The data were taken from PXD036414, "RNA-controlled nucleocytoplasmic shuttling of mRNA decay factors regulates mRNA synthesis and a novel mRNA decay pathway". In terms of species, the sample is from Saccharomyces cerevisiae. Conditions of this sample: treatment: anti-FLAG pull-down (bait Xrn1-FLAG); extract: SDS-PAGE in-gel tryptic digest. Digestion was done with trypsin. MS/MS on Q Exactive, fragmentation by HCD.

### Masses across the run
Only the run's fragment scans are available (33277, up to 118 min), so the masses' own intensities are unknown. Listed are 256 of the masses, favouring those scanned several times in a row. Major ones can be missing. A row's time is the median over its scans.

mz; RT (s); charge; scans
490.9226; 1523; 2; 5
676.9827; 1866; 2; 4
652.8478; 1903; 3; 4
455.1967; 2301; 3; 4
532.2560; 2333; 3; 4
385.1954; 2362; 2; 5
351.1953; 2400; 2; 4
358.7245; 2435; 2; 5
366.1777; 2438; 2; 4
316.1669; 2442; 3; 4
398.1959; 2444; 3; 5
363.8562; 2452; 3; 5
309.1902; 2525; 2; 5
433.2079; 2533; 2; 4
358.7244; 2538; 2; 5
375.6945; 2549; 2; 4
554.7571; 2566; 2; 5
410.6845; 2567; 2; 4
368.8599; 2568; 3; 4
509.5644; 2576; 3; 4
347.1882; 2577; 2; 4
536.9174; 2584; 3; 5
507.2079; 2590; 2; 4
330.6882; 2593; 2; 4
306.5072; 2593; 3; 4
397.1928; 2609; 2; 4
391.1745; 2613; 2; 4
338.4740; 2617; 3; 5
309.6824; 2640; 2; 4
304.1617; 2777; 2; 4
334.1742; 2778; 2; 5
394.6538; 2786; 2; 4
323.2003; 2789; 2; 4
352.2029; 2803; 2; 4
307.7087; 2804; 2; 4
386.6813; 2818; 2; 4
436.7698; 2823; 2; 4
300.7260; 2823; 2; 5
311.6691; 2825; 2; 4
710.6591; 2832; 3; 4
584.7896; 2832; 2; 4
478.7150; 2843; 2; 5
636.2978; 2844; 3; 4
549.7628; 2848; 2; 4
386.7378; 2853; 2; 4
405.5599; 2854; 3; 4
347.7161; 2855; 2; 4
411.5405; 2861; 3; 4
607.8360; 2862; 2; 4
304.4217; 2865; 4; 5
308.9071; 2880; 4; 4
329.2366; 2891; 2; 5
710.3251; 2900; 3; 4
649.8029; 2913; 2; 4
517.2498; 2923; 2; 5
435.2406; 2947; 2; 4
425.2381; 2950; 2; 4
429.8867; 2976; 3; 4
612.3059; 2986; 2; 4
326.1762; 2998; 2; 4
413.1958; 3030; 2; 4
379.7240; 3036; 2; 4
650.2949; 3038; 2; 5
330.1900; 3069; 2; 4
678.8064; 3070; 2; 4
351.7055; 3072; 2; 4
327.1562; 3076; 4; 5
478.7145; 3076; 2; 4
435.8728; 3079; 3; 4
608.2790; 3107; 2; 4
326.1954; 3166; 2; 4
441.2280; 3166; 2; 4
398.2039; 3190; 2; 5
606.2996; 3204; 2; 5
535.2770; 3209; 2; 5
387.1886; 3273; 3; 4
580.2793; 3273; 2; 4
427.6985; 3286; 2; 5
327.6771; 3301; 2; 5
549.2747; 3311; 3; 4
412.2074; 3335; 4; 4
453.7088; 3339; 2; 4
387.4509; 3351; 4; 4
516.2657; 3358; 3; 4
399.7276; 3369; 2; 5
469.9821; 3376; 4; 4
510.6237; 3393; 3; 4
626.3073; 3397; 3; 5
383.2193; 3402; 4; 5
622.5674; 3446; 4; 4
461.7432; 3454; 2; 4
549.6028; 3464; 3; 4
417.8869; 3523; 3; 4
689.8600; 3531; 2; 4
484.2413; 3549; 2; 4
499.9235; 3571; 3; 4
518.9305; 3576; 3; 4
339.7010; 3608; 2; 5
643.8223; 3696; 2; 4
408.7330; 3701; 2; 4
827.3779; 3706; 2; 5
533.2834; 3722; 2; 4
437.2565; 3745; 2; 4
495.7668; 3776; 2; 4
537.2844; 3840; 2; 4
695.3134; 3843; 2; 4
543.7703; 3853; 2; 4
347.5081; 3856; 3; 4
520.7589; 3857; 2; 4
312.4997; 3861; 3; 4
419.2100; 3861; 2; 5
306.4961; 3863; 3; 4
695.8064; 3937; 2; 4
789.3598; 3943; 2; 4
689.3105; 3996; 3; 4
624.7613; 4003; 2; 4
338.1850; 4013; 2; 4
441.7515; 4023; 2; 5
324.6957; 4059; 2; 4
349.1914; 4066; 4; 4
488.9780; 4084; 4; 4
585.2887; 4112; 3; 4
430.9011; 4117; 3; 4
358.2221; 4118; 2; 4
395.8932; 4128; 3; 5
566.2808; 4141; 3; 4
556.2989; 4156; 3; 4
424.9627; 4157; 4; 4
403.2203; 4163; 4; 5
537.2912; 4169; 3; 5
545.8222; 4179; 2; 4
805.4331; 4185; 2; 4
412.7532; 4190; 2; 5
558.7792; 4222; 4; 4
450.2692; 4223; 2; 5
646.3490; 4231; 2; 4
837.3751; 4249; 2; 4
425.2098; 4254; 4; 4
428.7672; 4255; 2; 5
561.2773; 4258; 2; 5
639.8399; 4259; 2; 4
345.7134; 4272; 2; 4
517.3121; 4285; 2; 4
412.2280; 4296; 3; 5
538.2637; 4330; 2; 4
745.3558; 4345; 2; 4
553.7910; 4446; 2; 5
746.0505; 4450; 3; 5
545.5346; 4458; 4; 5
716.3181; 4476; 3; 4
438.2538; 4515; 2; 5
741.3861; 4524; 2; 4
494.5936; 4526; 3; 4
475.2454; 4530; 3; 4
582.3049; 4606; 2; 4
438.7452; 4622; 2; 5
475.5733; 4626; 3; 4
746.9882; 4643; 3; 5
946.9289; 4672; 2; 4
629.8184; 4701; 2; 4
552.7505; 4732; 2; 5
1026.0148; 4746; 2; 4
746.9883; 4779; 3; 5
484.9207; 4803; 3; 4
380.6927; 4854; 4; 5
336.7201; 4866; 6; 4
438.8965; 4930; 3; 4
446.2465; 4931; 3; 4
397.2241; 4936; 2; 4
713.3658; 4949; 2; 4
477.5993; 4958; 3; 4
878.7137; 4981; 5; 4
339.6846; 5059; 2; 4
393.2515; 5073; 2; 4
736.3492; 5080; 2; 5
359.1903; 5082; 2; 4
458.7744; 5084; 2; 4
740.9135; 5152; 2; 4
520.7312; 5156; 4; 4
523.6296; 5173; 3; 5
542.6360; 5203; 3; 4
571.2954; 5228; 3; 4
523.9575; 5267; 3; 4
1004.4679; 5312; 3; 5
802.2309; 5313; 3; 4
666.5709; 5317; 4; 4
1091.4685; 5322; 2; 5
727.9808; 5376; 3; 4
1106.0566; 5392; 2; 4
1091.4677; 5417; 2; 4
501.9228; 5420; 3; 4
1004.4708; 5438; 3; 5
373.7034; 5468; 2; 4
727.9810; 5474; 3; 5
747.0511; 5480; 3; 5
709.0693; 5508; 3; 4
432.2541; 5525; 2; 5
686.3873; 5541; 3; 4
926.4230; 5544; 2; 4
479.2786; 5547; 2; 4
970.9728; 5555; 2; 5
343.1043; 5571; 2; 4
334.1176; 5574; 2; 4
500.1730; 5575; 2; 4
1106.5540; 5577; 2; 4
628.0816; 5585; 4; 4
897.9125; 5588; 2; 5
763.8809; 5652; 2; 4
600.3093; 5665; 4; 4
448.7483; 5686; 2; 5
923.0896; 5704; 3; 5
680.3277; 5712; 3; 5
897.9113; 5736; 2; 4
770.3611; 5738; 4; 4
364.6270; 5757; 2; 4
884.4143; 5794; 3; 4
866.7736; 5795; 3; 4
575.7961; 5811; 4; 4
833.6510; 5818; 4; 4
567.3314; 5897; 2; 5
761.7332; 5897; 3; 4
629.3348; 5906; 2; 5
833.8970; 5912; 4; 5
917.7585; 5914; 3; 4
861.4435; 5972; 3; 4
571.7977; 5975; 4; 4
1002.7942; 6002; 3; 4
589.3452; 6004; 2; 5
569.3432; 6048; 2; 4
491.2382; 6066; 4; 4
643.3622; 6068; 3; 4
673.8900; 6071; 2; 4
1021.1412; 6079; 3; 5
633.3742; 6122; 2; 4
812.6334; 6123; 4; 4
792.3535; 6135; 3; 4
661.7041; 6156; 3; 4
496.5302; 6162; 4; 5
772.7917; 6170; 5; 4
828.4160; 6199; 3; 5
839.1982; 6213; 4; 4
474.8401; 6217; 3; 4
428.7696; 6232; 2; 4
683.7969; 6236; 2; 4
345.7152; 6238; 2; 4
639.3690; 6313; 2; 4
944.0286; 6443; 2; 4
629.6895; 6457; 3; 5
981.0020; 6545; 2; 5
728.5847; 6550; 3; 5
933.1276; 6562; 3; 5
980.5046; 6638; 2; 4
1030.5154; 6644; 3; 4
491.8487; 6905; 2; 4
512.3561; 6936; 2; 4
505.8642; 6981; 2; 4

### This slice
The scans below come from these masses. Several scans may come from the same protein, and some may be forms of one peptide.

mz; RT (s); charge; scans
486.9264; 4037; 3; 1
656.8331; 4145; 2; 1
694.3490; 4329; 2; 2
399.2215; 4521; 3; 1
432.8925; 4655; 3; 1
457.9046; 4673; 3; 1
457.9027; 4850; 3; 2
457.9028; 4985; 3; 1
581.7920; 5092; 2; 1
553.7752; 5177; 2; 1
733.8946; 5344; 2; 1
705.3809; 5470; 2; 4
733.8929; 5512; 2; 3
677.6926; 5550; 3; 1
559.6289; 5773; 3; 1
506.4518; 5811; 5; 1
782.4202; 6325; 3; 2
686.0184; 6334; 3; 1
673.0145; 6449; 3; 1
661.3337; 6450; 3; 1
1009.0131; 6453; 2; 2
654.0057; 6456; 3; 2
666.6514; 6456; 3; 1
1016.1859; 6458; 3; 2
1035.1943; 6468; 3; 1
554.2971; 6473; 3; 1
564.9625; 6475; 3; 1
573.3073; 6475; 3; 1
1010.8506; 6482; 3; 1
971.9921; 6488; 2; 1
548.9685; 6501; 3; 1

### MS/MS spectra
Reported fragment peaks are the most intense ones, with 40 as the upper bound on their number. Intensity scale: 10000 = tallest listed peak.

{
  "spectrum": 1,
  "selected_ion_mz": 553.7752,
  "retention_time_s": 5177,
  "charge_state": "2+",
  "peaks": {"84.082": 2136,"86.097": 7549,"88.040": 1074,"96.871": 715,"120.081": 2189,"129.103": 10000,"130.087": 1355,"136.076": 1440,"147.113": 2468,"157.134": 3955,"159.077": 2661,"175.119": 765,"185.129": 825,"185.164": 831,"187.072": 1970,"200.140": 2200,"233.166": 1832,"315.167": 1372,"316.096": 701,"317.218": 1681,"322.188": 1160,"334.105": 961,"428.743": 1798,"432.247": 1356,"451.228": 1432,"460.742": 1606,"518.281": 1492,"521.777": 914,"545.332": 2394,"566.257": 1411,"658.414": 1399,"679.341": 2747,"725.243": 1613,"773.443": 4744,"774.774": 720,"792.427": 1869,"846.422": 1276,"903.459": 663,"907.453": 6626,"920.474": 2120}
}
Sequences that fit:
1. DAM[+15.9949]N[+0.9840]LLDGIK, probability 99%
Fragment ions:
- 84.082: immonium K-NH3
- 86.097: immonium L/I
- 88.040: a1
- 129.103: y1-H2O
- 130.087: y1-NH3
- 147.113: y1
- 159.077: a2
- 187.072: b2
- 316.096: b3-H2O
- 317.218: y3
- 334.105: b3
- 428.743: y8-CH4SO 2+
- 432.247: y4
- 460.742: y8 2+
- 521.777: p-CH4SO 2+
- 545.332: y5
- 658.414: y6
- 773.443: y7
- 920.474: y8

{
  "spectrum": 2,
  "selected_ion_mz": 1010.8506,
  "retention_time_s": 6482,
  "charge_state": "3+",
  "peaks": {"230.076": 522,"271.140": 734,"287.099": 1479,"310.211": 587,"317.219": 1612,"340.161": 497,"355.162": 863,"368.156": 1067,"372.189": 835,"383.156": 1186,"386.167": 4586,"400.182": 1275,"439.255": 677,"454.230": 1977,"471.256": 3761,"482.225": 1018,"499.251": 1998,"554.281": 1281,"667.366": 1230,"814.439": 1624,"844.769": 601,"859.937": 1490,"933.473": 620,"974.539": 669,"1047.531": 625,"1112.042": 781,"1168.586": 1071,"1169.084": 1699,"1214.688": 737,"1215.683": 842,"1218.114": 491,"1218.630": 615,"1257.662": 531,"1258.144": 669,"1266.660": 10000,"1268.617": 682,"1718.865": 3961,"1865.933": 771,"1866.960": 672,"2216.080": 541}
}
Sequences that fit:
1. VGNDIPVLEDLFPDTSTKDAMNLLDGIK, probability 90%
Fragment ions:
- 230.076: ND internal
- 271.140: b3
- 287.099: GND internal
- 310.211: IPV internal
- 317.219: y3
- 368.156: b4-H2O
- 386.167: b4
- 400.182: GNDI internal
- 439.255: PVLE internal
- 471.256: a5
- 482.225: b5-NH3
- 499.251: b5
- 554.281: PVLED internal
- 667.366: PVLEDL internal
- 859.937: y16 2+
- 933.473: y17 2+
- 974.539: y9
- 1047.531: y19 2+
- 1112.042: y20 2+
- 1168.586: y21 2+
- 1169.084: y21 2+ M+1
- 1218.114: y22 2+
- 1257.662: y23-H2O 2+
- 1258.144: y23-NH3 2+
- 1266.660: y23 2+
- 1718.865: y16
- 1865.933: y17

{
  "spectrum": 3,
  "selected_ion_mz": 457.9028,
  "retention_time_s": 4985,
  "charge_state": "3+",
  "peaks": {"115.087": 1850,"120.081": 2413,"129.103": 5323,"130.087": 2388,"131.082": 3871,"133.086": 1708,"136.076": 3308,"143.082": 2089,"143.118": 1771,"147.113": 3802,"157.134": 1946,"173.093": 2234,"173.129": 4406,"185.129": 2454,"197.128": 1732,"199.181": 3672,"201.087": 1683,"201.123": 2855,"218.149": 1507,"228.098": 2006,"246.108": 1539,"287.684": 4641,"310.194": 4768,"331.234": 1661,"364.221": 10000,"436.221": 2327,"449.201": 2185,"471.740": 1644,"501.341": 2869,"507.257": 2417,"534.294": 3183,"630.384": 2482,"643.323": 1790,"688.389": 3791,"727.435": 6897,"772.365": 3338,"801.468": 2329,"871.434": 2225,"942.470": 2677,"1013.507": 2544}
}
Sequences that fit:
1. [+57.0215]-TSIAAVEDHIMK, probability 65%
Fragment ions:
- 129.103: y1-H2O
- 130.087: y1-NH3
- 131.082: a1
- 147.113: y1
- 228.098: b2-H2O
- 246.108: b2
- 436.221: y7 2+
- 471.740: y8 2+
- 507.257: y9 2+
- 643.323: y5
- 772.365: y6
- 871.434: y7
- 942.470: y8
- 1013.507: y9

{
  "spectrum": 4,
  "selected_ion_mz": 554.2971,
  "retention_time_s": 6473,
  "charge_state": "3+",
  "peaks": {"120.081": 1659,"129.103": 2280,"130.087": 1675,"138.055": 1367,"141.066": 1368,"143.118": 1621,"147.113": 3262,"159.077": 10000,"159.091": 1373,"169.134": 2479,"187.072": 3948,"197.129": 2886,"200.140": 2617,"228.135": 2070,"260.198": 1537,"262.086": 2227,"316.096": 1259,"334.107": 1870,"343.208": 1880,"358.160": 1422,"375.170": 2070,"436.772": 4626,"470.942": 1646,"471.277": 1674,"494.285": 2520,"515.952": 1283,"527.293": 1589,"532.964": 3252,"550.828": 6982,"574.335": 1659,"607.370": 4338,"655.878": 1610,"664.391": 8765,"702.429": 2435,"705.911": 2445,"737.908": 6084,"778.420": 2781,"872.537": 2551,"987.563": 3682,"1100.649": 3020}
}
Compared with scan 1, the neutral mass is about 554.33 Da heavier. The peaks in common include scan 1's b2, b3 and y1. Moved by the same mass, divided by the ion's charge: that scan's y8 2+ to 737.908 (y12 2+ here).
Sequences that fit:
1. DAM[+15.9949]NLLDGIKQWLK, probability 99%
Fragment ions:
- 129.103: y1-H2O
- 130.087: y1-NH3
- 147.113: y1
- 159.077: a2
- 159.091: immonium W
- 187.072: b2
- 200.140: NL-CO internal
- 228.135: NL internal
- 260.198: y2
- 262.086: M[+15.9949]N internal
- 316.096: b3-H2O
- 334.107: b3
- 343.208: y5-NH3 2+
- 375.170: M[+15.9949]NL internal
- 436.772: y7 2+
- 494.285: y8 2+
- 515.952: y13 3+
- 532.964: p-CH4SO 3+
- 550.828: y9 2+
- 574.335: y4
- 607.370: y10 2+
- 655.878: y11-NH3 2+
- 664.391: y11 2+
- 702.429: y5
- 705.911: y12-CH4SO 2+
- 737.908: y12 2+
- 872.537: y7
- 987.563: y8
- 1100.649: y9

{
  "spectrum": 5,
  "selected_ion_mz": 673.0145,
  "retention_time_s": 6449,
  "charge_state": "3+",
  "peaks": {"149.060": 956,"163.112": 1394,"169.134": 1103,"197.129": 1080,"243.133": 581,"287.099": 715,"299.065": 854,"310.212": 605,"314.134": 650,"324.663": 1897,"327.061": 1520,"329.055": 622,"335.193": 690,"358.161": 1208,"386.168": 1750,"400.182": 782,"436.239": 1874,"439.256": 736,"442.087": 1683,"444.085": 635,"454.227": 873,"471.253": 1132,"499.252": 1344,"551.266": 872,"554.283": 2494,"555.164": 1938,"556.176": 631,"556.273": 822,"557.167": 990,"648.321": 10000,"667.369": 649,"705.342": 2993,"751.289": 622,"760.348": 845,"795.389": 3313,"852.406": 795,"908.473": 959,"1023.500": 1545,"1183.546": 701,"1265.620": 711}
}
Sequences that fit: no confident match

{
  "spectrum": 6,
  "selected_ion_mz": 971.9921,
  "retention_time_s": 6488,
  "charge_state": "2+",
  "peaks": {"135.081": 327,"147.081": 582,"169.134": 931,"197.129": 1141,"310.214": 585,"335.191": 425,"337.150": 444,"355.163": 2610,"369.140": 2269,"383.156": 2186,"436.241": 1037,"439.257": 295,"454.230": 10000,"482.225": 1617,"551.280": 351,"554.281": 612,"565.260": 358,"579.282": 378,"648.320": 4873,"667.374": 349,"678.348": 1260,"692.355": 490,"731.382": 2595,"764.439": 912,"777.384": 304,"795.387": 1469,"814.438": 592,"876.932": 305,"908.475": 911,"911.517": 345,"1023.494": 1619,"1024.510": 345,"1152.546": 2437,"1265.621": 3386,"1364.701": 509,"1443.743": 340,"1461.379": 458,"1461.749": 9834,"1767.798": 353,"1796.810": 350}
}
Sequences that fit:
1. VGN[-17.0265]DIPVLEDLFPDTSTK, probability 70%
Fragment ions:
- 169.134: PV-CO internal
- 197.129: PV internal
- 310.214: IPV internal
- 335.191: y3
- 369.140: b4
- 383.156: GN[-17.0265]DI internal
- 436.241: y4
- 439.257: PVLE internal
- 454.230: a5
- 482.225: b5
- 551.280: a6
- 554.281: PVLED internal
- 579.282: b6
- 648.320: y6
- 678.348: b7
- 731.382: y13 2+
- 777.384: y7-H2O
- 795.387: y7
- 908.475: y8
- 1023.494: y9
- 1152.546: y10
- 1265.621: y11
- 1364.701: y12
- 1443.743: y13-H2O
- 1461.749: y13

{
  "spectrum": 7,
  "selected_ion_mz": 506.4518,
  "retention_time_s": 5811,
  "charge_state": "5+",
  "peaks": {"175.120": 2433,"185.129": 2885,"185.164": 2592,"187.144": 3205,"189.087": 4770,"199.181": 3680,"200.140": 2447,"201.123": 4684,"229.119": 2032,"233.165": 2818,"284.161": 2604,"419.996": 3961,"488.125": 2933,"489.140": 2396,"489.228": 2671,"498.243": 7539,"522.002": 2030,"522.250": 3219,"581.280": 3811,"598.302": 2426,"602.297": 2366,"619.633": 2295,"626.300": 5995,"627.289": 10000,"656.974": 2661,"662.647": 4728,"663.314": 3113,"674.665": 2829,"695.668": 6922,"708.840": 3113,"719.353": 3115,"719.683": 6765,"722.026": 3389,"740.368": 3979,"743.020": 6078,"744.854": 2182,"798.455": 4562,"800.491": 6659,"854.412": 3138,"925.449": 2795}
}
Sequences that fit: none found

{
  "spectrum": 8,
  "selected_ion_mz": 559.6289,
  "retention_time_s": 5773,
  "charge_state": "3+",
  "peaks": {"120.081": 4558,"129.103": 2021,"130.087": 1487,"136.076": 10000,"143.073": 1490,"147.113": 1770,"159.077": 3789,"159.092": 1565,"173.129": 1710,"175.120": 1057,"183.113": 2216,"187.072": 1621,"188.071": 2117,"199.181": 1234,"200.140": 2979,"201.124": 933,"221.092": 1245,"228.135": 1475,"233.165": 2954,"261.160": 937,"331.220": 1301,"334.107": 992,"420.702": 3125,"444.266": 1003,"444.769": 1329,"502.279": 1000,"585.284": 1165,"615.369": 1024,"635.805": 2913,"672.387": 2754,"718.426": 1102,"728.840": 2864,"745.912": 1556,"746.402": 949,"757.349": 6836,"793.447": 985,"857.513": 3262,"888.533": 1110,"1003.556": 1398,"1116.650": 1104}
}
Compared with scan 4, this peptide measures about 16.00 Da heavier. Shared peaks include scan 4's b2, b3 and y1. Shifted by that mass, divided by the ion's charge: that scan's y5 to 718.426, y7 to 888.533, y7 2+ to 444.769, y8 to 1003.556, y8 2+ to 502.279.
Sequences that fit:
1. DAM[+15.9949]NLLDGIKQW[+15.9949]LK, probability 70%
Fragment ions:
- 129.103: y1-H2O
- 130.087: y1-NH3
- 147.113: y1
- 159.077: a2
- 159.092: immonium W
- 187.072: b2
- 334.107: b3
- 444.769: y7 2+
- 502.279: y8 2+
- 615.369: y10 2+
- 672.387: y11 2+
- 718.426: y5
- 745.912: y12 2+
- 888.533: y7
- 1003.556: y8
- 1116.650: y9

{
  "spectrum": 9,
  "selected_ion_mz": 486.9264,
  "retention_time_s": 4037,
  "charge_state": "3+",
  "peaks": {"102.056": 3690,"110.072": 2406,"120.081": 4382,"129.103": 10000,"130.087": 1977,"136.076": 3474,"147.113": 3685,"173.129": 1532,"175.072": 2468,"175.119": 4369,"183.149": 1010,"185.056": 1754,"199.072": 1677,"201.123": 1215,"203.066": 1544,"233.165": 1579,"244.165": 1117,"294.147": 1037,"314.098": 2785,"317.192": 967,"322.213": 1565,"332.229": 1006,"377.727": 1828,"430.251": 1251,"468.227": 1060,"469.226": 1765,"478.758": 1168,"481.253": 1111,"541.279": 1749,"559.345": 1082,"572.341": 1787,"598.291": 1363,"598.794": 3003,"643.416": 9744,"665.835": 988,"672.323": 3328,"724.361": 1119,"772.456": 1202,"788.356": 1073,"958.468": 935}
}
Sequences that fit:
1. KTSIAAVEDHIM[+15.9949]K, probability 99%
Fragment ions:
- 102.056: immonium E
- 110.072: immonium H
- 129.103: y1-H2O
- 130.087: y1-NH3
- 147.113: y1
- 294.147: y2
- 481.253: p-NH3 3+
- 572.341: b6
- 665.835: y12 2+
- 724.361: y6-CH4SO
- 788.356: y6
- 958.468: y8

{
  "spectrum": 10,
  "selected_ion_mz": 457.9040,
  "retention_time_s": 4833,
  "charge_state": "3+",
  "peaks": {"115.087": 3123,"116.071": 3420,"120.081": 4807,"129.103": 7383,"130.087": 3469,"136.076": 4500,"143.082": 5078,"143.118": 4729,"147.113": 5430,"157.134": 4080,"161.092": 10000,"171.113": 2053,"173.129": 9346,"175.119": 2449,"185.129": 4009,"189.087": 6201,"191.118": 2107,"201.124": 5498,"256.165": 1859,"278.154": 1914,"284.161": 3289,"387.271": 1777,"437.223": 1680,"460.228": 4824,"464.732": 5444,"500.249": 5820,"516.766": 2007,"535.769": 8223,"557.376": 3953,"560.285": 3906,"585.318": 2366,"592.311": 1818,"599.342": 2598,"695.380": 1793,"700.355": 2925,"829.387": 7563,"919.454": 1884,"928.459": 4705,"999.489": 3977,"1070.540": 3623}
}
Sequences that fit:
1. TSIAAVEDH[+57.0215]IMK, probability 70%
Fragment ions:
- 115.087: AA-CO internal
- 129.103: y1-H2O
- 130.087: y1-NH3
- 143.082: AA internal
- 143.118: AV-CO internal
- 147.113: y1
- 157.134: IA-CO internal
- 161.092: a2
- 171.113: AV internal
- 173.129: SI-CO internal
- 185.129: IA internal
- 189.087: b2
- 201.124: SI internal
- 256.165: IAA internal
- 278.154: y2
- 284.161: b3-H2O
- 464.732: y7 2+
- 500.249: y8 2+
- 535.769: y9 2+
- 585.318: y4
- 592.311: y10 2+
- 829.387: y6
- 928.459: y7
- 999.489: y8
- 1070.540: y9

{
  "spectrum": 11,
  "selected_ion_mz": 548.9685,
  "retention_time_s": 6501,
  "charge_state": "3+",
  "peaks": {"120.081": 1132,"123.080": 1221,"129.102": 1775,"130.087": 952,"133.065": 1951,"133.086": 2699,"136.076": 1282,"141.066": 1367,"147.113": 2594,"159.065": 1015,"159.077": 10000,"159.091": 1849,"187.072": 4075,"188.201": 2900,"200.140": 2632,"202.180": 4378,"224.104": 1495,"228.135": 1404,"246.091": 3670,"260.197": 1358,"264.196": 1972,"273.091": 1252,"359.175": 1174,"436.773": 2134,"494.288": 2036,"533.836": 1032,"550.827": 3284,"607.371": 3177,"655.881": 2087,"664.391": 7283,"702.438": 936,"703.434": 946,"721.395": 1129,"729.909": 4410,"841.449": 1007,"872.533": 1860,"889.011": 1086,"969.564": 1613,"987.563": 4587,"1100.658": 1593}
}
Relative to scan 4, the neutral mass is about 15.99 Da lighter. Recurring here: that scan's y7, y7 2+, y8, y8 2+, y9, y9 2+, y10 2+ and y11 2+. Shifted by that mass, divided by the ion's charge: scan 4's y12 2+ to 729.909.
Sequences that fit:
1. DAMNLLDGIKQWLK, probability 90%
Fragment ions:
- 129.102: y1-H2O
- 130.087: y1-NH3
- 147.113: y1
- 159.077: a2
- 159.091: immonium W
- 187.072: b2
- 200.140: NL-CO internal
- 228.135: NL internal
- 246.091: MN internal
- 260.197: y2
- 359.175: MNL internal
- 436.773: y7 2+
- 494.288: y8 2+
- 550.827: y9 2+
- 607.371: y10 2+
- 655.881: y11-NH3 2+
- 664.391: y11 2+
- 702.438: y5
- 721.395: y12-NH3 2+
- 729.909: y12 2+
- 872.533: y7
- 987.563: y8
- 1100.658: y9

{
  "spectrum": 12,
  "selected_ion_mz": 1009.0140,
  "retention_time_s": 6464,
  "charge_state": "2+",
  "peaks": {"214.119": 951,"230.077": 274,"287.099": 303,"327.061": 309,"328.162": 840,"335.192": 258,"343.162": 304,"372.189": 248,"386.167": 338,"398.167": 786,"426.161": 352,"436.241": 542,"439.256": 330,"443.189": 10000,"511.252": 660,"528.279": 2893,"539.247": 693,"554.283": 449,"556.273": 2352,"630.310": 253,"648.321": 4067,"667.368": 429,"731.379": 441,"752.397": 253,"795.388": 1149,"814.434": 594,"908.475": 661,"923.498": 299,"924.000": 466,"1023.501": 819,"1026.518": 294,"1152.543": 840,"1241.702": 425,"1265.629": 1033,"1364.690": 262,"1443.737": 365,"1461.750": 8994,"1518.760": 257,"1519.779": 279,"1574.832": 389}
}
Sequences that fit:
1. [+57.0215]-VGNDIPVLEDLFPDTSTK, probability 65%
Fragment ions:
- 214.119: b2
- 230.077: ND internal
- 287.099: GND internal
- 328.162: b3
- 335.192: y3
- 343.162: NDI internal
- 426.161: b4-NH3
- 436.241: y4
- 439.256: PVLE internal
- 443.189: b4
- 528.279: a5
- 539.247: b5-NH3
- 554.283: PVLED internal
- 556.273: b5
- 630.310: y6-H2O
- 648.321: y6
- 667.368: PVLEDL internal
- 731.379: y13 2+
- 752.397: b7
- 795.388: y7
- 908.475: y8
- 1023.501: y9
- 1152.543: y10
- 1265.629: y11
- 1364.690: y12
- 1443.737: y13-H2O
- 1461.750: y13
- 1574.832: y14

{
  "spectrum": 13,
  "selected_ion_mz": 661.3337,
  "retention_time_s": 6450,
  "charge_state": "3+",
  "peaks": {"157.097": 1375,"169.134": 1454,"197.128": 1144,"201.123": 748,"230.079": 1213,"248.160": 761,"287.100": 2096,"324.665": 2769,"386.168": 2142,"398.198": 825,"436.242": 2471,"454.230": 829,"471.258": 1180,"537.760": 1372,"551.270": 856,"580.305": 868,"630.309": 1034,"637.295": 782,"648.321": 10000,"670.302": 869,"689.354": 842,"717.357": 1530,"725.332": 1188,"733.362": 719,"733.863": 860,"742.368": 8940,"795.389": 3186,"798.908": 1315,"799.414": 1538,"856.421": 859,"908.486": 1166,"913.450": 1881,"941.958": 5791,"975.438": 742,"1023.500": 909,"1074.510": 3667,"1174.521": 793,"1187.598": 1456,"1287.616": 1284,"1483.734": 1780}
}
Sequences that fit:
1. VGNDIPVLEDLFPDTSTK with a sodium ion in place of a proton (+21.982 Da) (unlocalised), probability 90%
Fragment ions:
- 157.097: b2
- 169.134: PV-CO internal
- 197.128: PV internal
- 230.079: ND internal
- 248.160: y2
- 287.100: GND internal
- 324.665: y6 2+
- 386.168: b4
- 398.198: y7 2+
- 436.242: y4
- 551.270: y5
- 630.309: y6-H2O
- 648.321: y6
- 689.354: PVLE[+21.9819]DL internal
- 733.362: y13-H2O 2+
- 733.863: y13-NH3 2+
- 742.368: y13 2+
- 795.389: y7
- 798.908: y14 2+
- 799.414: y14 2+ M+1
- 856.421: y15 2+
- 908.486: y8
- 913.450: y16 2+
- 941.958: y17 2+
- 1023.500: y9
- 1074.510: b10
- 1174.521: y10
- 1187.598: b11
- 1287.616: y11
- 1483.734: y13

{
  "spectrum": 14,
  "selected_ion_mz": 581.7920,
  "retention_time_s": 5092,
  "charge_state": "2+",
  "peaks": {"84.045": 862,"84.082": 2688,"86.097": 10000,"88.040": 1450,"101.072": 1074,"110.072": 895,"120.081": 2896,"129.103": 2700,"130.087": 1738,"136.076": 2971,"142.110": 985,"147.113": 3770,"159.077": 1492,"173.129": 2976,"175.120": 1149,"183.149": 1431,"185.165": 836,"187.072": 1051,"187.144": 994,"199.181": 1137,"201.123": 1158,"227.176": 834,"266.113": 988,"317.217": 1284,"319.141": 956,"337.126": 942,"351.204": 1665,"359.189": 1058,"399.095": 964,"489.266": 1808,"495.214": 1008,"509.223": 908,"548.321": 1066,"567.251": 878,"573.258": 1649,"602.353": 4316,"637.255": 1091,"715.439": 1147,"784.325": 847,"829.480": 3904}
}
Relative to scan 1, the neutral mass is about 56.03 Da heavier. The peaks in common include that scan's b2, y1 and y3. Moved by the same mass: scan 1's y7 to 829.480.
Sequences that fit:
1. DAM[+15.9949]NLLD[+57.0215]GIK, probability 75%
Fragment ions:
- 84.082: immonium K-NH3
- 86.097: immonium L/I
- 88.040: a1
- 129.103: y1-H2O
- 130.087: y1-NH3
- 147.113: y1
- 159.077: a2
- 187.072: b2
- 199.181: LL-CO internal
- 227.176: LL internal
- 317.217: y3
- 489.266: y4
- 602.353: y5
- 715.439: y6
- 829.480: y7

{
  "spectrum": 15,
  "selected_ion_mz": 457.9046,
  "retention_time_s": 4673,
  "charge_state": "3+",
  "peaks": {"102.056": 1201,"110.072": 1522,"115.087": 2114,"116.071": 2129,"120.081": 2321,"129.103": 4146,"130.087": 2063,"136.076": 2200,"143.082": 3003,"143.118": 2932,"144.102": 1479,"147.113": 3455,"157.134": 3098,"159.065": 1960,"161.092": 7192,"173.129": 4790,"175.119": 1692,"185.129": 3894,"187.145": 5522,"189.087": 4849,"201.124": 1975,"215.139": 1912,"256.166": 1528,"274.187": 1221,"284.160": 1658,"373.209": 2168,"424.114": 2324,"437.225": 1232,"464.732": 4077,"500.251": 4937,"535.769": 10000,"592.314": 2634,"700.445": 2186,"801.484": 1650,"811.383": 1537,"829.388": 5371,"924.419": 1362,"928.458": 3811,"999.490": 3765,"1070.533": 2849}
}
Sequences that fit:
1. TSIAAVEDH[+57.0215]IMK, probability 30%
2. TSIAAVED[+57.0215]HIMK, probability 15%
3. TSIAAVEDHIM[+57.0215]K, probability 15%
4. TSIAAVE[+57.0215]DHIMK, probability 10%
Localization is not certain.
Fragment ions (top candidate):
- 102.056: immonium E
- 110.072: immonium H
- 115.087: AA-CO internal
- 129.103: y1-H2O
- 130.087: y1-NH3
- 143.082: AA internal
- 147.113: y1
- 157.134: IA-CO internal
- 161.092: a2
- 173.129: SI-CO internal
- 185.129: IA internal
- 189.087: b2
- 201.124: SI internal
- 256.166: IAA internal
- 284.160: b3-H2O
- 373.209: b4
- 464.732: y7 2+
- 500.251: y8 2+
- 535.769: y9 2+
- 592.314: y10 2+
- 811.383: y6-H2O
- 829.388: y6
- 928.458: y7
- 999.490: y8
- 1070.533: y9

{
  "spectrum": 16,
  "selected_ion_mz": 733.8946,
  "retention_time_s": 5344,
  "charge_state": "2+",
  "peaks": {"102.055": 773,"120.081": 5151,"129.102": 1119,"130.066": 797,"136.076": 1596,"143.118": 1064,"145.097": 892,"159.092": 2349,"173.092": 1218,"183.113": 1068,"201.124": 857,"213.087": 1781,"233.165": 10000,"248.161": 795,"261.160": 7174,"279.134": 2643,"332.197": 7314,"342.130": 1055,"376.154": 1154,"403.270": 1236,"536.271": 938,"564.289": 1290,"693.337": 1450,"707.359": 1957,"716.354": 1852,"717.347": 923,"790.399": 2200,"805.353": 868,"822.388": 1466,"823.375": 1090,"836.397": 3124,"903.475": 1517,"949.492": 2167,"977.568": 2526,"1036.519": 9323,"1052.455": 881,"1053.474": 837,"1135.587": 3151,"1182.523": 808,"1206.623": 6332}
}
Sequences that fit:
1. FIAVSLESD[+57.0215]SLTK, probability 70%
Fragment ions:
- 102.055: immonium E
- 120.081: immonium F
- 129.102: y1-H2O
- 183.113: SL-H2O internal
- 201.124: SL internal
- 233.165: a2
- 248.161: y2
- 261.160: b2
- 332.197: b3
- 707.359: y6
- 836.397: y7
- 949.492: y8
- 1036.519: y9
- 1135.587: y10
- 1206.623: y11

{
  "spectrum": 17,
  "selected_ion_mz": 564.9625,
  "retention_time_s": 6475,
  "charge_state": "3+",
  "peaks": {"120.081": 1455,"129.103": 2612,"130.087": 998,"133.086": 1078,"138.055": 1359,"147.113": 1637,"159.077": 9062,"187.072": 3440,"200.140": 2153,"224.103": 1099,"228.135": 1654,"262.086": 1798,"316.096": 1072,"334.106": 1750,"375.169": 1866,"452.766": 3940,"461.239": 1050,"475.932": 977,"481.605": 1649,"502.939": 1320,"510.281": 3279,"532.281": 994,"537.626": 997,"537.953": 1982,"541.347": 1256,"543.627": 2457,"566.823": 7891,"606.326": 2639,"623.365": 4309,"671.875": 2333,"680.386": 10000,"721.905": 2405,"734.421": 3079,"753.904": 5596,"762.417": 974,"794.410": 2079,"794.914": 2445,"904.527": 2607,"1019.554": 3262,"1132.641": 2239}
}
Against scan 4, the neutral mass is about 32.00 Da heavier. Recurring here: that scan's b2, b3 and y1. Moved by the same mass, divided by the ion's charge: that scan's y4 to 606.326, y5 to 734.421, y7 to 904.527, y7 2+ to 452.766, y8 to 1019.554.
Sequences that fit:
1. DAM[+15.9949]NLLDGIKQW[+31.9898]LK, probability 85%
Fragment ions:
- 129.103: y1-H2O
- 130.087: y1-NH3
- 147.113: y1
- 159.077: a2
- 187.072: b2
- 200.140: NL-CO internal
- 228.135: NL internal
- 262.086: M[+15.9949]N internal
- 316.096: b3-H2O
- 334.106: b3
- 375.169: M[+15.9949]NL internal
- 452.766: y7 2+
- 461.239: y3-NH3
- 502.939: y12 3+
- 510.281: y8 2+
- 543.627: p-CH4SO 3+
- 566.823: y9 2+
- 606.326: y4
- 623.365: y10 2+
- 671.875: y11-NH3 2+
- 680.386: y11 2+
- 721.905: y12-CH4SO 2+
- 734.421: y5
- 753.904: y12 2+
- 904.527: y7
- 1019.554: y8
- 1132.641: y9

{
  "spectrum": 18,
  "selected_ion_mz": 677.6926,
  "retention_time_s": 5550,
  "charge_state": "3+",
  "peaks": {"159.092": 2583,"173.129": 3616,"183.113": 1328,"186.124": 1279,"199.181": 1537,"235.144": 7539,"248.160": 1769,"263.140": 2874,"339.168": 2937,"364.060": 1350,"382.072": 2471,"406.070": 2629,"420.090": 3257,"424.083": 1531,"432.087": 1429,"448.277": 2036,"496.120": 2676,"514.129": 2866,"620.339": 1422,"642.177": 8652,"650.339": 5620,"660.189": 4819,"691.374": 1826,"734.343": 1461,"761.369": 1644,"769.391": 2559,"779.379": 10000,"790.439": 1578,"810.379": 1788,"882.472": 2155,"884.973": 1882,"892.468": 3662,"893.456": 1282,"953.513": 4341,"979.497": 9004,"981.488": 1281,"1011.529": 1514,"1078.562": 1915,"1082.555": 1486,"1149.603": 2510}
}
Sequences that fit:
1. YVSSK[+57.0215]FIAVSLESDSLTK, probability 70%
Fragment ions:
- 235.144: a2
- 248.160: y2
- 263.140: b2
- 448.277: y4
- 650.339: y6
- 691.374: b12 2+
- 761.369: y7-H2O
- 769.391: b6
- 779.379: y7
- 882.472: b7
- 884.973: y16 2+
- 892.468: y8
- 953.513: b8
- 979.497: y9
- 1078.562: y10
- 1149.603: y11

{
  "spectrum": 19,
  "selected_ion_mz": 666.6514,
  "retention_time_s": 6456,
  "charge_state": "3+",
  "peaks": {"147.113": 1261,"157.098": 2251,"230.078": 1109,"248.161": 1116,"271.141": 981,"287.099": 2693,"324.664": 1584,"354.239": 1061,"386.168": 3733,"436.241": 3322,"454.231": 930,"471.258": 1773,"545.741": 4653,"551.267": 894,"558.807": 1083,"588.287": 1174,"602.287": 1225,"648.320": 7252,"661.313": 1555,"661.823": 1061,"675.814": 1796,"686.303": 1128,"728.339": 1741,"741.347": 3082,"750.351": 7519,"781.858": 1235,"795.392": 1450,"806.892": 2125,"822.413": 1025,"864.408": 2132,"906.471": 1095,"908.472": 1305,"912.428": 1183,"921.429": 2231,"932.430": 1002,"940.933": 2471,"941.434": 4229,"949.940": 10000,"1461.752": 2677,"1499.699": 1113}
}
Against scan 13, this peptide measures about 15.95 Da heavier. Shared peaks include scan 13's b4, y2, y4, y5, y6, y6 2+, y7 and y8. Shifted by that mass, divided by the ion's charge: scan 13's y13 to 1499.699, y13 2+ to 750.351, y14 2+ to 806.892, y15 2+ to 864.408, y16 2+ to 921.429.
Sequences that fit:
1. VGNDIPVLEDLFPDTSTK + a calcium ion in place of two protons (+37.947 Da) (site open), probability 90%
Fragment ions:
- 147.113: y1
- 157.098: b2
- 230.078: ND internal
- 248.161: y2
- 271.141: b3
- 287.099: GND internal
- 324.664: y6 2+
- 386.168: b4
- 436.241: y4
- 551.267: y5
- 648.320: y6
- 741.347: y13-H2O 2+
- 750.351: y13 2+
- 795.392: y7
- 806.892: y14 2+
- 864.408: y15 2+
- 908.472: y8
- 912.428: y16-H2O 2+
- 921.429: y16 2+
- 940.933: y17-H2O 2+
- 941.434: y17-NH3 2+
- 949.940: y17 2+
- 1499.699: y13

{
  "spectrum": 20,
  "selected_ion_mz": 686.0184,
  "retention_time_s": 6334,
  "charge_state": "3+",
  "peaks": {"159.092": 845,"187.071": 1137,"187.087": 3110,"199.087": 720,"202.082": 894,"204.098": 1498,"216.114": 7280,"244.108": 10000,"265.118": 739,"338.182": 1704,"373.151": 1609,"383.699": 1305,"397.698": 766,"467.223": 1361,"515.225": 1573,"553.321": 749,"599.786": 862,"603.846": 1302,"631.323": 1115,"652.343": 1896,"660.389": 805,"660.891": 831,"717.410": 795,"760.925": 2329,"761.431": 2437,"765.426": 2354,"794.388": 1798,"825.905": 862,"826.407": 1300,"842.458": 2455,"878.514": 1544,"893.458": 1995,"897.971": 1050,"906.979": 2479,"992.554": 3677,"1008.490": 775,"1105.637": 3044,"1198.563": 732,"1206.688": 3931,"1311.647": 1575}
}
Sequences that fit:
1. GWEYSNLTLNLLK[+57.0215]EYR, probability 90%
Fragment ions:
- 159.092: immonium W
- 202.082: SN internal
- 216.114: a2
- 244.108: b2
- 338.182: y2
- 373.151: b3
- 467.223: y3
- 553.321: y8 2+
- 603.846: y9 2+
- 652.343: y4
- 660.389: y10 2+
- 660.891: y10 2+ M+1
- 717.410: y11 2+
- 760.925: y12 2+
- 761.431: y12 2+ M+1
- 765.426: y5
- 842.458: y13 2+
- 878.514: y6
- 897.971: y14-H2O 2+
- 906.979: y14 2+
- 992.554: y7
- 1105.637: y8
- 1206.688: y9

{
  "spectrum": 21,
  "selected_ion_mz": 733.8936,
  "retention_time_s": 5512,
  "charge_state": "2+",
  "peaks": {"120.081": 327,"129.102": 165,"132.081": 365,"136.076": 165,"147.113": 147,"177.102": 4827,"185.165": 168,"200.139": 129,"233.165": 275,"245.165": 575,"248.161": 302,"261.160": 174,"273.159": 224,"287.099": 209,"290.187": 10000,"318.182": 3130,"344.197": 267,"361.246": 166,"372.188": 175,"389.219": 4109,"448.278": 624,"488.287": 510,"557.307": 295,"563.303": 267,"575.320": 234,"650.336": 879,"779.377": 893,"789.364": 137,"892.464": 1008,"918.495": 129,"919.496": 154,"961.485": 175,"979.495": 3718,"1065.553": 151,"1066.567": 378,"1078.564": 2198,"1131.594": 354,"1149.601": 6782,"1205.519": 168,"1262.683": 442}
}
Sequences that fit:
1. [+57.0215]-FIAVSLESDSLTK, probability 80%
Fragment ions:
- 120.081: immonium F
- 129.102: y1-H2O
- 147.113: y1
- 177.102: a1
- 248.161: y2
- 290.187: a2
- 318.182: b2
- 361.246: y3
- 389.219: b3
- 448.278: y4
- 488.287: b4
- 557.307: b5-H2O
- 563.303: y5
- 575.320: b5
- 650.336: y6
- 779.377: y7
- 892.464: y8
- 961.485: y9-H2O
- 979.495: y9
- 1078.564: y10
- 1131.594: y11-H2O
- 1149.601: y11
- 1262.683: y12

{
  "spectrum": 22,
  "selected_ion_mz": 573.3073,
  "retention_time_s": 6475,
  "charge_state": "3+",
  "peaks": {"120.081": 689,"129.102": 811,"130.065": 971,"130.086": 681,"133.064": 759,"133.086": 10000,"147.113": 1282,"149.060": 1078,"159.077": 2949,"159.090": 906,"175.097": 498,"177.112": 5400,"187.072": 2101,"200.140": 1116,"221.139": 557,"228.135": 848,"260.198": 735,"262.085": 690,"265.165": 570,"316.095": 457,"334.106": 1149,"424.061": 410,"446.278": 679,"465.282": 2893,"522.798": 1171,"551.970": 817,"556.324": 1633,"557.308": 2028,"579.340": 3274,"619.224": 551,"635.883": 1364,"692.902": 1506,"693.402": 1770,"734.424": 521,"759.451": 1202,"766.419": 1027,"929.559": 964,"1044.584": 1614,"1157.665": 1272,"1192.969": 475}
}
Against scan 4, the neutral mass is about 57.03 Da heavier. Recurring here: that scan's b2, b3, y1 and y2. Shifted by that mass, divided by the ion's charge: that scan's y5 to 759.451, y7 to 929.559, y7 2+ to 465.282, y8 to 1044.584, y8 2+ to 522.798.
Sequences that fit:
1. DAM[+15.9949]NLLDGIK[+57.0215]QWLK, probability 75%
Fragment ions:
- 129.102: y1-H2O
- 130.086: y1-NH3
- 147.113: y1
- 159.077: a2
- 159.090: immonium W
- 187.072: b2
- 200.140: NL-CO internal
- 228.135: NL internal
- 260.198: y2
- 262.085: M[+15.9949]N internal
- 316.095: b3-H2O
- 334.106: b3
- 446.278: y3
- 465.282: y7 2+
- 522.798: y8 2+
- 551.970: p-CH4SO 3+
- 556.324: y4-H2O
- 557.308: y4-NH3
- 579.340: y9 2+
- 635.883: y10 2+
- 692.902: y11 2+
- 693.402: y11 2+ M+1
- 734.424: y12-CH4SO 2+
- 759.451: y5
- 766.419: y12 2+
- 929.559: y7
- 1044.584: y8
- 1157.665: y9

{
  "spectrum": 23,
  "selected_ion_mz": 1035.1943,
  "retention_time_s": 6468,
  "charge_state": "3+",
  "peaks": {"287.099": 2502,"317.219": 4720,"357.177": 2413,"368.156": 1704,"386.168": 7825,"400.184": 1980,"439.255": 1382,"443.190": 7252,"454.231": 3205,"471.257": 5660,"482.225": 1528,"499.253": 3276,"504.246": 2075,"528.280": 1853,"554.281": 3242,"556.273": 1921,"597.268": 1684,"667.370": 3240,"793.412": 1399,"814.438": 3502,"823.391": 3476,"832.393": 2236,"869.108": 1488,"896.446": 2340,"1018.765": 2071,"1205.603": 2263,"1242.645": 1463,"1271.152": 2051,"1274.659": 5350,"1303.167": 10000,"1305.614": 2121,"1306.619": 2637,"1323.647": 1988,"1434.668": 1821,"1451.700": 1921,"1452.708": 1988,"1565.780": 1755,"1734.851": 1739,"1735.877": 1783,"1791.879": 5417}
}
Sequences that fit:
1. VGNDIPVLEDLFPDTSTK[+57.0215]DAM[+15.9949]NLLDGIK, probability 15%
2. VGNDIPVLEDLFPDTSTKDAM[+15.9949]NLLD[+57.0215]GIK, probability 10%
3. VGNDIPVLEDLFPDTSTKD[+57.0215]AM[+15.9949]NLLDGIK, probability 5%
4. VGNDIPVLEDLFPD[+57.0215]TSTKDAM[+15.9949]NLLDGIK, probability 5%
Localization is not certain.
Fragment ions (top candidate):
- 287.099: GND internal
- 317.219: y3
- 368.156: b4-H2O
- 386.168: b4
- 400.184: GNDI internal
- 439.255: PVLE internal
- 471.257: a5
- 482.225: b5-NH3
- 499.253: b5
- 554.281: PVLED internal
- 667.370: PVLEDL internal
- 896.446: y16 2+
- 1271.152: y23-CH4SO 2+
- 1303.167: y23 2+
- 1791.879: y16

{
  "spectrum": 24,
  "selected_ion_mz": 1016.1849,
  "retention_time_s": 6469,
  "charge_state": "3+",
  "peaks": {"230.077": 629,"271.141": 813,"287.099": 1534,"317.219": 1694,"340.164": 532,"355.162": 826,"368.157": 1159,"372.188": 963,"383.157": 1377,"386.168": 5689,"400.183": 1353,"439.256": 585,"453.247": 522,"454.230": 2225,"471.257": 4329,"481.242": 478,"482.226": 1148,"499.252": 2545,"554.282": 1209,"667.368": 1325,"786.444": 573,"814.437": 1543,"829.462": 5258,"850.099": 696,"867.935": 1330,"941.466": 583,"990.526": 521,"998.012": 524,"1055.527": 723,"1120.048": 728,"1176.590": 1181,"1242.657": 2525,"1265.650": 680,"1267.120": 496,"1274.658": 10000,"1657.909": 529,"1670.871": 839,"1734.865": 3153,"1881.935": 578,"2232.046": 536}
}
Against scan 2, this peptide measures about 16.00 Da heavier. Recurring here: that scan's b3, b4, b5 and y3. Moved by the same mass, divided by the ion's charge: scan 2's y9 to 990.526, y16 to 1734.865, y16 2+ to 867.935, y17 to 1881.935, y17 2+ to 941.466.
Sequences that fit:
1. VGNDIPVLEDLFPDTSTKDAM[+15.9949]NLLDGIK, probability 90%
Fragment ions:
- 230.077: ND internal
- 271.141: b3
- 287.099: GND internal
- 317.219: y3
- 368.157: b4-H2O
- 386.168: b4
- 400.183: GNDI internal
- 439.256: PVLE internal
- 471.257: a5
- 481.242: b5-H2O
- 482.226: b5-NH3
- 499.252: b5
- 554.282: PVLED internal
- 667.368: PVLEDL internal
- 867.935: y16 2+
- 941.466: y17 2+
- 990.526: y9
- 998.012: y18 2+
- 1055.527: y19 2+
- 1120.048: y20 2+
- 1176.590: y21 2+
- 1242.657: y23-CH4SO 2+
- 1265.650: y23-H2O 2+
- 1274.658: y23 2+
- 1670.871: y16-CH4SO
- 1734.865: y16
- 1881.935: y17

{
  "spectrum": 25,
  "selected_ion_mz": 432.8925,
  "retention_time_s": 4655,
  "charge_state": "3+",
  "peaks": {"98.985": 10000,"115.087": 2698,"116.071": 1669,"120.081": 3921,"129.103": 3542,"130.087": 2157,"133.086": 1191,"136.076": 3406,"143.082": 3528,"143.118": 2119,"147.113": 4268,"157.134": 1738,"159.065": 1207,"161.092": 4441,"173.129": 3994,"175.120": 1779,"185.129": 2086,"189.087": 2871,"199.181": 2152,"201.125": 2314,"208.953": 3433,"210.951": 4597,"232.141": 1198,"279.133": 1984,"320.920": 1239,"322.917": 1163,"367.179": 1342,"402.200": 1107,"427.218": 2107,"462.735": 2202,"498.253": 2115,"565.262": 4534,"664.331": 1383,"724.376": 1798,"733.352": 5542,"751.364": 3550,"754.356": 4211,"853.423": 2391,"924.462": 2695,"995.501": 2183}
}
Sequences that fit:
1. TSIAAVED[-18.0106]HIMK, probability 70%
2. TSIAAVE[-18.0106]DHIMK, probability 15%
Localization is not certain.
Fragment ions (top candidate):
- 129.103: y1-H2O
- 130.087: y1-NH3
- 147.113: y1
- 161.092: a2
- 189.087: b2
- 427.218: y7 2+
- 462.735: y8 2+
- 498.253: y9 2+
- 751.364: b8-H2O
- 754.356: y6
- 853.423: y7
- 924.462: y8
- 995.501: y9

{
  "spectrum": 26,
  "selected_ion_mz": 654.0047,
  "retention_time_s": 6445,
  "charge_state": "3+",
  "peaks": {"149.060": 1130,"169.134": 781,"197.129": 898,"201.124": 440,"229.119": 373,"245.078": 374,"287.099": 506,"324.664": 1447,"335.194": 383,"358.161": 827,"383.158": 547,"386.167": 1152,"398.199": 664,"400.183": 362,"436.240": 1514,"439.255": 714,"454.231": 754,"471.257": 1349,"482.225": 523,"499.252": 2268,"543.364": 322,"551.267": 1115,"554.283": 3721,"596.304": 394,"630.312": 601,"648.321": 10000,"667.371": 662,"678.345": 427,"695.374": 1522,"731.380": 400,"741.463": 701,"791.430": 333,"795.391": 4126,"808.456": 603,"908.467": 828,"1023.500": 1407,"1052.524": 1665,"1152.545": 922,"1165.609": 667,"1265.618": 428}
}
Relative to scan 13, the neutral mass is about 21.99 Da lighter. Recurring here: scan 13's y4, y5, y6, y6 2+, y7, y7 2+, y8 and y9. Moved by the same mass, divided by the ion's charge: that scan's b10 to 1052.524, b11 to 1165.609, y10 to 1152.545, y11 to 1265.618, y13 2+ to 731.380.
Sequences that fit:
1. VGNDIPVLEDLFPDTSTK, probability 99%
Fragment ions:
- 169.134: PV-CO internal
- 197.129: PV internal
- 201.124: DI-CO internal
- 229.119: DI internal
- 245.078: ED internal
- 287.099: GND internal
- 324.664: y6 2+
- 335.194: y3
- 358.161: LED internal
- 386.167: b4
- 398.199: y7 2+
- 400.183: GNDI internal
- 436.240: y4
- 439.255: PVLE internal
- 471.257: a5
- 482.225: b5-NH3
- 499.252: b5
- 551.267: y5
- 554.283: PVLED internal
- 596.304: b6
- 630.312: y6-H2O
- 648.321: y6
- 667.371: PVLEDL internal
- 678.345: b7-NH3
- 695.374: b7
- 731.380: y13 2+
- 791.430: b8-NH3
- 795.391: y7
- 808.456: b8
- 908.467: y8
- 1023.500: y9
- 1052.524: b10
- 1152.545: y10
- 1165.609: b11
- 1265.618: y11

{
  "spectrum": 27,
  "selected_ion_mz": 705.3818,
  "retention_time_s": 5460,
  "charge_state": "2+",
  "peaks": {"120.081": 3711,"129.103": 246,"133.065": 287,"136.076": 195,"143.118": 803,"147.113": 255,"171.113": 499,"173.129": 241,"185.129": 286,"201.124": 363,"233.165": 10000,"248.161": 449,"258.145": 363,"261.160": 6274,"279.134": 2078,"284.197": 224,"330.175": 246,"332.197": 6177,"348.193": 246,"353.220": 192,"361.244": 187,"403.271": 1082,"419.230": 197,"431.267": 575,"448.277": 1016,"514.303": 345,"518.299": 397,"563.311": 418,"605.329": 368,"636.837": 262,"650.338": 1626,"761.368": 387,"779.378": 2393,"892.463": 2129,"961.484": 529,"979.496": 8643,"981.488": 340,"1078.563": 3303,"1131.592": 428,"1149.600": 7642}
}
Sequences that fit:
1. FIAVSLESDSLTK, probability 99%
Fragment ions:
- 120.081: immonium F
- 129.103: y1-H2O
- 143.118: AV-CO internal
- 147.113: y1
- 171.113: AV internal
- 173.129: SL-CO internal
- 185.129: IA internal
- 201.124: SL internal
- 233.165: a2
- 248.161: y2
- 258.145: AVS internal
- 261.160: b2
- 284.197: IAV internal
- 332.197: b3
- 361.244: y3
- 403.271: a4
- 431.267: b4
- 448.277: y4
- 518.299: b5
- 650.338: y6
- 761.368: y7-H2O
- 779.378: y7
- 892.463: y8
- 961.484: y9-H2O
- 979.496: y9
- 1078.563: y10
- 1131.592: y11-H2O
- 1149.600: y11

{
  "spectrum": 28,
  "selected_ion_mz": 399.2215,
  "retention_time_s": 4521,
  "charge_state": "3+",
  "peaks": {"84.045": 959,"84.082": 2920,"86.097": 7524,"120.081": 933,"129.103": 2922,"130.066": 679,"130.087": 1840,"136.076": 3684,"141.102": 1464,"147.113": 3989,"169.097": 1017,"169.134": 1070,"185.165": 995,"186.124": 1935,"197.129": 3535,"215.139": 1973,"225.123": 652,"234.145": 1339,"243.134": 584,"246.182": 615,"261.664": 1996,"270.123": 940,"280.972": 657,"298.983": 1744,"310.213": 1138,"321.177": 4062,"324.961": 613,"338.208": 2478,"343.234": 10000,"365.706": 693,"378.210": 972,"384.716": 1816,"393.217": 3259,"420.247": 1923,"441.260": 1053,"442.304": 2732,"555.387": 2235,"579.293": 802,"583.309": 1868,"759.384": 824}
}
Sequences that fit:
1. QWLK[+57.0215]YVSSK, probability 90%
Fragment ions:
- 84.045: immonium Q-NH3
- 84.082: immonium K-NH3
- 86.097: immonium L/I
- 129.103: y1-H2O
- 130.087: y1-NH3
- 136.076: immonium Y
- 147.113: y1
- 234.145: y2
- 321.177: y3
- 384.716: y6 2+
- 393.217: p-H2O 3+
- 420.247: y4
- 441.260: y7 2+
- 583.309: y5
- 759.384: b5-NH3

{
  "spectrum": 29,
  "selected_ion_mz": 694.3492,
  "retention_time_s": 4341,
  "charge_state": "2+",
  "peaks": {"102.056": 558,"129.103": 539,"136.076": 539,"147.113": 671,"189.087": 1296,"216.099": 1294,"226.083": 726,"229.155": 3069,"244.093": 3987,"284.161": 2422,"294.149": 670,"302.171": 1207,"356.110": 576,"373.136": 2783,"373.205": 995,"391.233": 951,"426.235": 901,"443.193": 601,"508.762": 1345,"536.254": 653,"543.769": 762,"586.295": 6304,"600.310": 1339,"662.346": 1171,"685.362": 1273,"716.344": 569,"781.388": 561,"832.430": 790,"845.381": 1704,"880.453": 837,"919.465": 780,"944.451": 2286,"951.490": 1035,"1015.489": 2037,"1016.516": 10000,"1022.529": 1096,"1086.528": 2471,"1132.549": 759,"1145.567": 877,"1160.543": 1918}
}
Sequences that fit:
1. TSIAAVEDH[+57.0215]IM[+15.9949]K, probability 45%
2. TSIAAVED[+57.0215]HIM[+15.9949]K, probability 25%
Localization is not certain.
Fragment ions (top candidate):
- 102.056: immonium E
- 129.103: y1-H2O
- 147.113: y1
- 189.087: b2
- 284.161: b3-H2O
- 294.149: y2
- 302.171: b3
- 373.205: b4
- 426.235: b5-H2O
- 543.769: y9 2+
- 600.310: y10 2+
- 662.346: p-CH4SO 2+
- 716.344: y5
- 781.388: y6-CH4SO
- 845.381: y6
- 880.453: y7-CH4SO
- 944.451: y7
- 951.490: y8-CH4SO
- 1015.489: y8
- 1022.529: y9-CH4SO
- 1086.528: y9

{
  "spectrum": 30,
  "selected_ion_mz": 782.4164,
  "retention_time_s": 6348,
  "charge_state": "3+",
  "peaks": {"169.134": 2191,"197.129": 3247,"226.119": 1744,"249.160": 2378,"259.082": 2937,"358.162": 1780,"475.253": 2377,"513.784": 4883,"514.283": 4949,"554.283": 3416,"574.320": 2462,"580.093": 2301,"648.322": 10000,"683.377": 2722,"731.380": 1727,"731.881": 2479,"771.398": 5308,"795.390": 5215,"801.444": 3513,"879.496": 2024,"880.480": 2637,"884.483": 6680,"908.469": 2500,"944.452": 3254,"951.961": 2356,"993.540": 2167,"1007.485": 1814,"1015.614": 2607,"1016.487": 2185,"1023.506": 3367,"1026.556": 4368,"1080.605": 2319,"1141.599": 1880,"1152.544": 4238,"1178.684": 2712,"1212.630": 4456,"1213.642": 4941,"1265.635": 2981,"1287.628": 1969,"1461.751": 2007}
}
Sequences that fit:
1. LSK[+57.0215]VGNDIPVLEDLFPDTSTK, probability 20%
2. LSKVGND[+57.0215]IPVLEDLFPDTSTK, probability 10%
3. [+57.0215]-LSKVGNDIPVLEDLFPDTSTK, probability 5%
Localization is not certain.
Fragment ions (top candidate):
- 358.162: LED internal
- 554.283: PVLED internal
- 648.322: y6
- 731.380: y13 2+
- 731.881: y13 2+ M+1
- 771.398: b7
- 795.390: y7
- 884.483: b8
- 908.469: y8
- 1023.506: y9
- 1080.605: b10
- 1152.544: y10
- 1265.635: y11
- 1461.751: y13

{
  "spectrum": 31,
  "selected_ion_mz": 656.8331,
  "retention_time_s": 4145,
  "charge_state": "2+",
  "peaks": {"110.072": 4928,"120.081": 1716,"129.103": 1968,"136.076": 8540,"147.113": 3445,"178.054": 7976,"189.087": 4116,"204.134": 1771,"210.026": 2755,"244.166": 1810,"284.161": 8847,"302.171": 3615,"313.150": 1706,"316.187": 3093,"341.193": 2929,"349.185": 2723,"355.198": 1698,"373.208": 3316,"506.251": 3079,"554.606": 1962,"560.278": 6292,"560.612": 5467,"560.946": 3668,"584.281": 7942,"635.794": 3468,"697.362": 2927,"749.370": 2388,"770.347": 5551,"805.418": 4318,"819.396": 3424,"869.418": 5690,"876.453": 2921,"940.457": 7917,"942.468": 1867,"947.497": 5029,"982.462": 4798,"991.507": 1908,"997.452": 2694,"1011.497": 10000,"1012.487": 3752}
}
Sequences that fit:
1. TSIAAVED[-18.0106]HIM[+15.9949]K, probability 70%
2. TSIAAVE[-18.0106]DHIM[+15.9949]K, probability 15%
Localization is not certain.
Fragment ions (top candidate):
- 110.072: immonium H
- 129.103: y1-H2O
- 147.113: y1
- 189.087: b2
- 284.161: b3-H2O
- 302.171: b3
- 355.198: b4-H2O
- 373.208: b4
- 506.251: y9 2+
- 770.347: y6
- 805.418: y7-CH4SO
- 869.418: y7
- 876.453: y8-CH4SO
- 940.457: y8
- 947.497: y9-CH4SO
- 1011.497: y9

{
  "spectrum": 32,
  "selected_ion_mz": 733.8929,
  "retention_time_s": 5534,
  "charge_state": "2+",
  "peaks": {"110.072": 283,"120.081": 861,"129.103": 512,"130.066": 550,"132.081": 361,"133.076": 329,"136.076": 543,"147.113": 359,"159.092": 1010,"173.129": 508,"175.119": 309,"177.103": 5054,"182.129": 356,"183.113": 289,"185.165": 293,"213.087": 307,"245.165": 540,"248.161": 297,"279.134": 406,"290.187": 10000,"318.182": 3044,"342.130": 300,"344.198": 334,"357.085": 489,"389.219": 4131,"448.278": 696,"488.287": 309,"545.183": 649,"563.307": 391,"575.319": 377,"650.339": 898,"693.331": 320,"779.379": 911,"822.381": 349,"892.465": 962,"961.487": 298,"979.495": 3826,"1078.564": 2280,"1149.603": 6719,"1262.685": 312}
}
Relative to scan 27, this peptide measures about 57.02 Da heavier. The peaks in common include scan 27's y2, y4, y6, y7, y8, y9, y10 and y11. Moved by the same mass: scan 27's b2 to 318.182, b3 to 389.219, b4 to 488.287, b5 to 575.319.
Sequences that fit:
1. [+57.0215]-FIAVSLESDSLTK, probability 85%
Fragment ions:
- 120.081: immonium F
- 129.103: y1-H2O
- 147.113: y1
- 177.103: a1
- 248.161: y2
- 290.187: a2
- 318.182: b2
- 389.219: b3
- 448.278: y4
- 488.287: b4
- 563.307: y5
- 575.319: b5
- 650.339: y6
- 779.379: y7
- 892.465: y8
- 961.487: y9-H2O
- 979.495: y9
- 1078.564: y10
- 1149.603: y11
- 1262.685: y12

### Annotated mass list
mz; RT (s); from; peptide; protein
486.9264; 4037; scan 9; KTSIAAVEDHIM[+15.9949]K; XRN1
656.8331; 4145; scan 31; TSIAAVED[-18.0106]HIM[+15.9949]K (site uncertain); XRN1
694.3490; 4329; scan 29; TSIAAVEDH[+57.0215]IM[+15.9949]K (only a guess); XRN1, if the peptide is right
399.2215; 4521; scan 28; QWLK[+57.0215]YVSSK; XRN1
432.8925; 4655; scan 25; TSIAAVED[-18.0106]HIMK (site uncertain); XRN1
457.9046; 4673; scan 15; TSIAAVEDH[+57.0215]IMK (only a guess); XRN1, if the peptide is right
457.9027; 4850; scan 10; TSIAAVEDH[+57.0215]IMK (uncertain); XRN1, if the peptide is right
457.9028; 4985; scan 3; [+57.0215]-TSIAAVEDHIMK (uncertain); XRN1, if the peptide is right
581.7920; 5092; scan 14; DAM[+15.9949]NLLD[+57.0215]GIK (uncertain); XRN1, if the peptide is right
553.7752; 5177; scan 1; DAM[+15.9949]N[+0.9840]LLDGIK; XRN1
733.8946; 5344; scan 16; FIAVSLESD[+57.0215]SLTK (uncertain); XRN1, if the peptide is right
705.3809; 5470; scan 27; FIAVSLESDSLTK; XRN1
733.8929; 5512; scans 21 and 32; [+57.0215]-FIAVSLESDSLTK; XRN1
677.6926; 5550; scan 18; YVSSK[+57.0215]FIAVSLESDSLTK (uncertain); XRN1, if the peptide is right
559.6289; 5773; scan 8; DAM[+15.9949]NLLDGIKQW[+15.9949]LK (uncertain); XRN1, if the peptide is right
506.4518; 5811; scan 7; unlabelled; -
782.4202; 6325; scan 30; LSK[+57.0215]VGNDIPVLEDLFPDTSTK (only a guess); XRN1, if the peptide is right
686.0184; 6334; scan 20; GWEYSNLTLNLLK[+57.0215]EYR; XRN1
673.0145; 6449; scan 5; unlabelled; -
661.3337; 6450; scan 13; VGNDIPVLEDLFPDTSTK plus a sodium ion in place of a proton (+21.982 Da), site not determined; XRN1
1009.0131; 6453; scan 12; [+57.0215]-VGNDIPVLEDLFPDTSTK (uncertain); XRN1, if the peptide is right
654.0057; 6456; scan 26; VGNDIPVLEDLFPDTSTK; XRN1
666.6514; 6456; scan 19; VGNDIPVLEDLFPDTSTK and a calcium ion in place of two protons (+37.947 Da), position not fixed by the fragments; XRN1
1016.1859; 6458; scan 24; VGNDIPVLEDLFPDTSTKDAM[+15.9949]NLLDGIK; XRN1
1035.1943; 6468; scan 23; VGNDIPVLEDLFPDTSTK[+57.0215]DAM[+15.9949]NLLDGIK (only a guess); XRN1, if the peptide is right
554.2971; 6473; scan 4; DAM[+15.9949]NLLDGIKQWLK; XRN1
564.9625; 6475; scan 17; DAM[+15.9949]NLLDGIKQW[+31.9898]LK; XRN1
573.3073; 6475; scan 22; DAM[+15.9949]NLLDGIK[+57.0215]QWLK (uncertain); XRN1, if the peptide is right
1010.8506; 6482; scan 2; VGNDIPVLEDLFPDTSTKDAMNLLDGIK; XRN1
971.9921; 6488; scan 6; VGN[-17.0265]DIPVLEDLFPDTSTK (uncertain); XRN1, if the peptide is right
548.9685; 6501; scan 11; DAMNLLDGIKQWLK; XRN1

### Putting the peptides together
- Scans 1, 2, 4, 9, 11, 13, 17, 19, 20, 24, 25, 26, 27, 28, 31 and 32: 9 peptides of 5'-3' exoribonuclease 1 (XRN1, P22147). These scans cover residues 1040-1055 and 1068-1129 of its 1528 residues. Scans 3, 6, 8, 10, 12, 14, 15, 16, 18, 21, 22, 23, 29 and 30 may belong here too.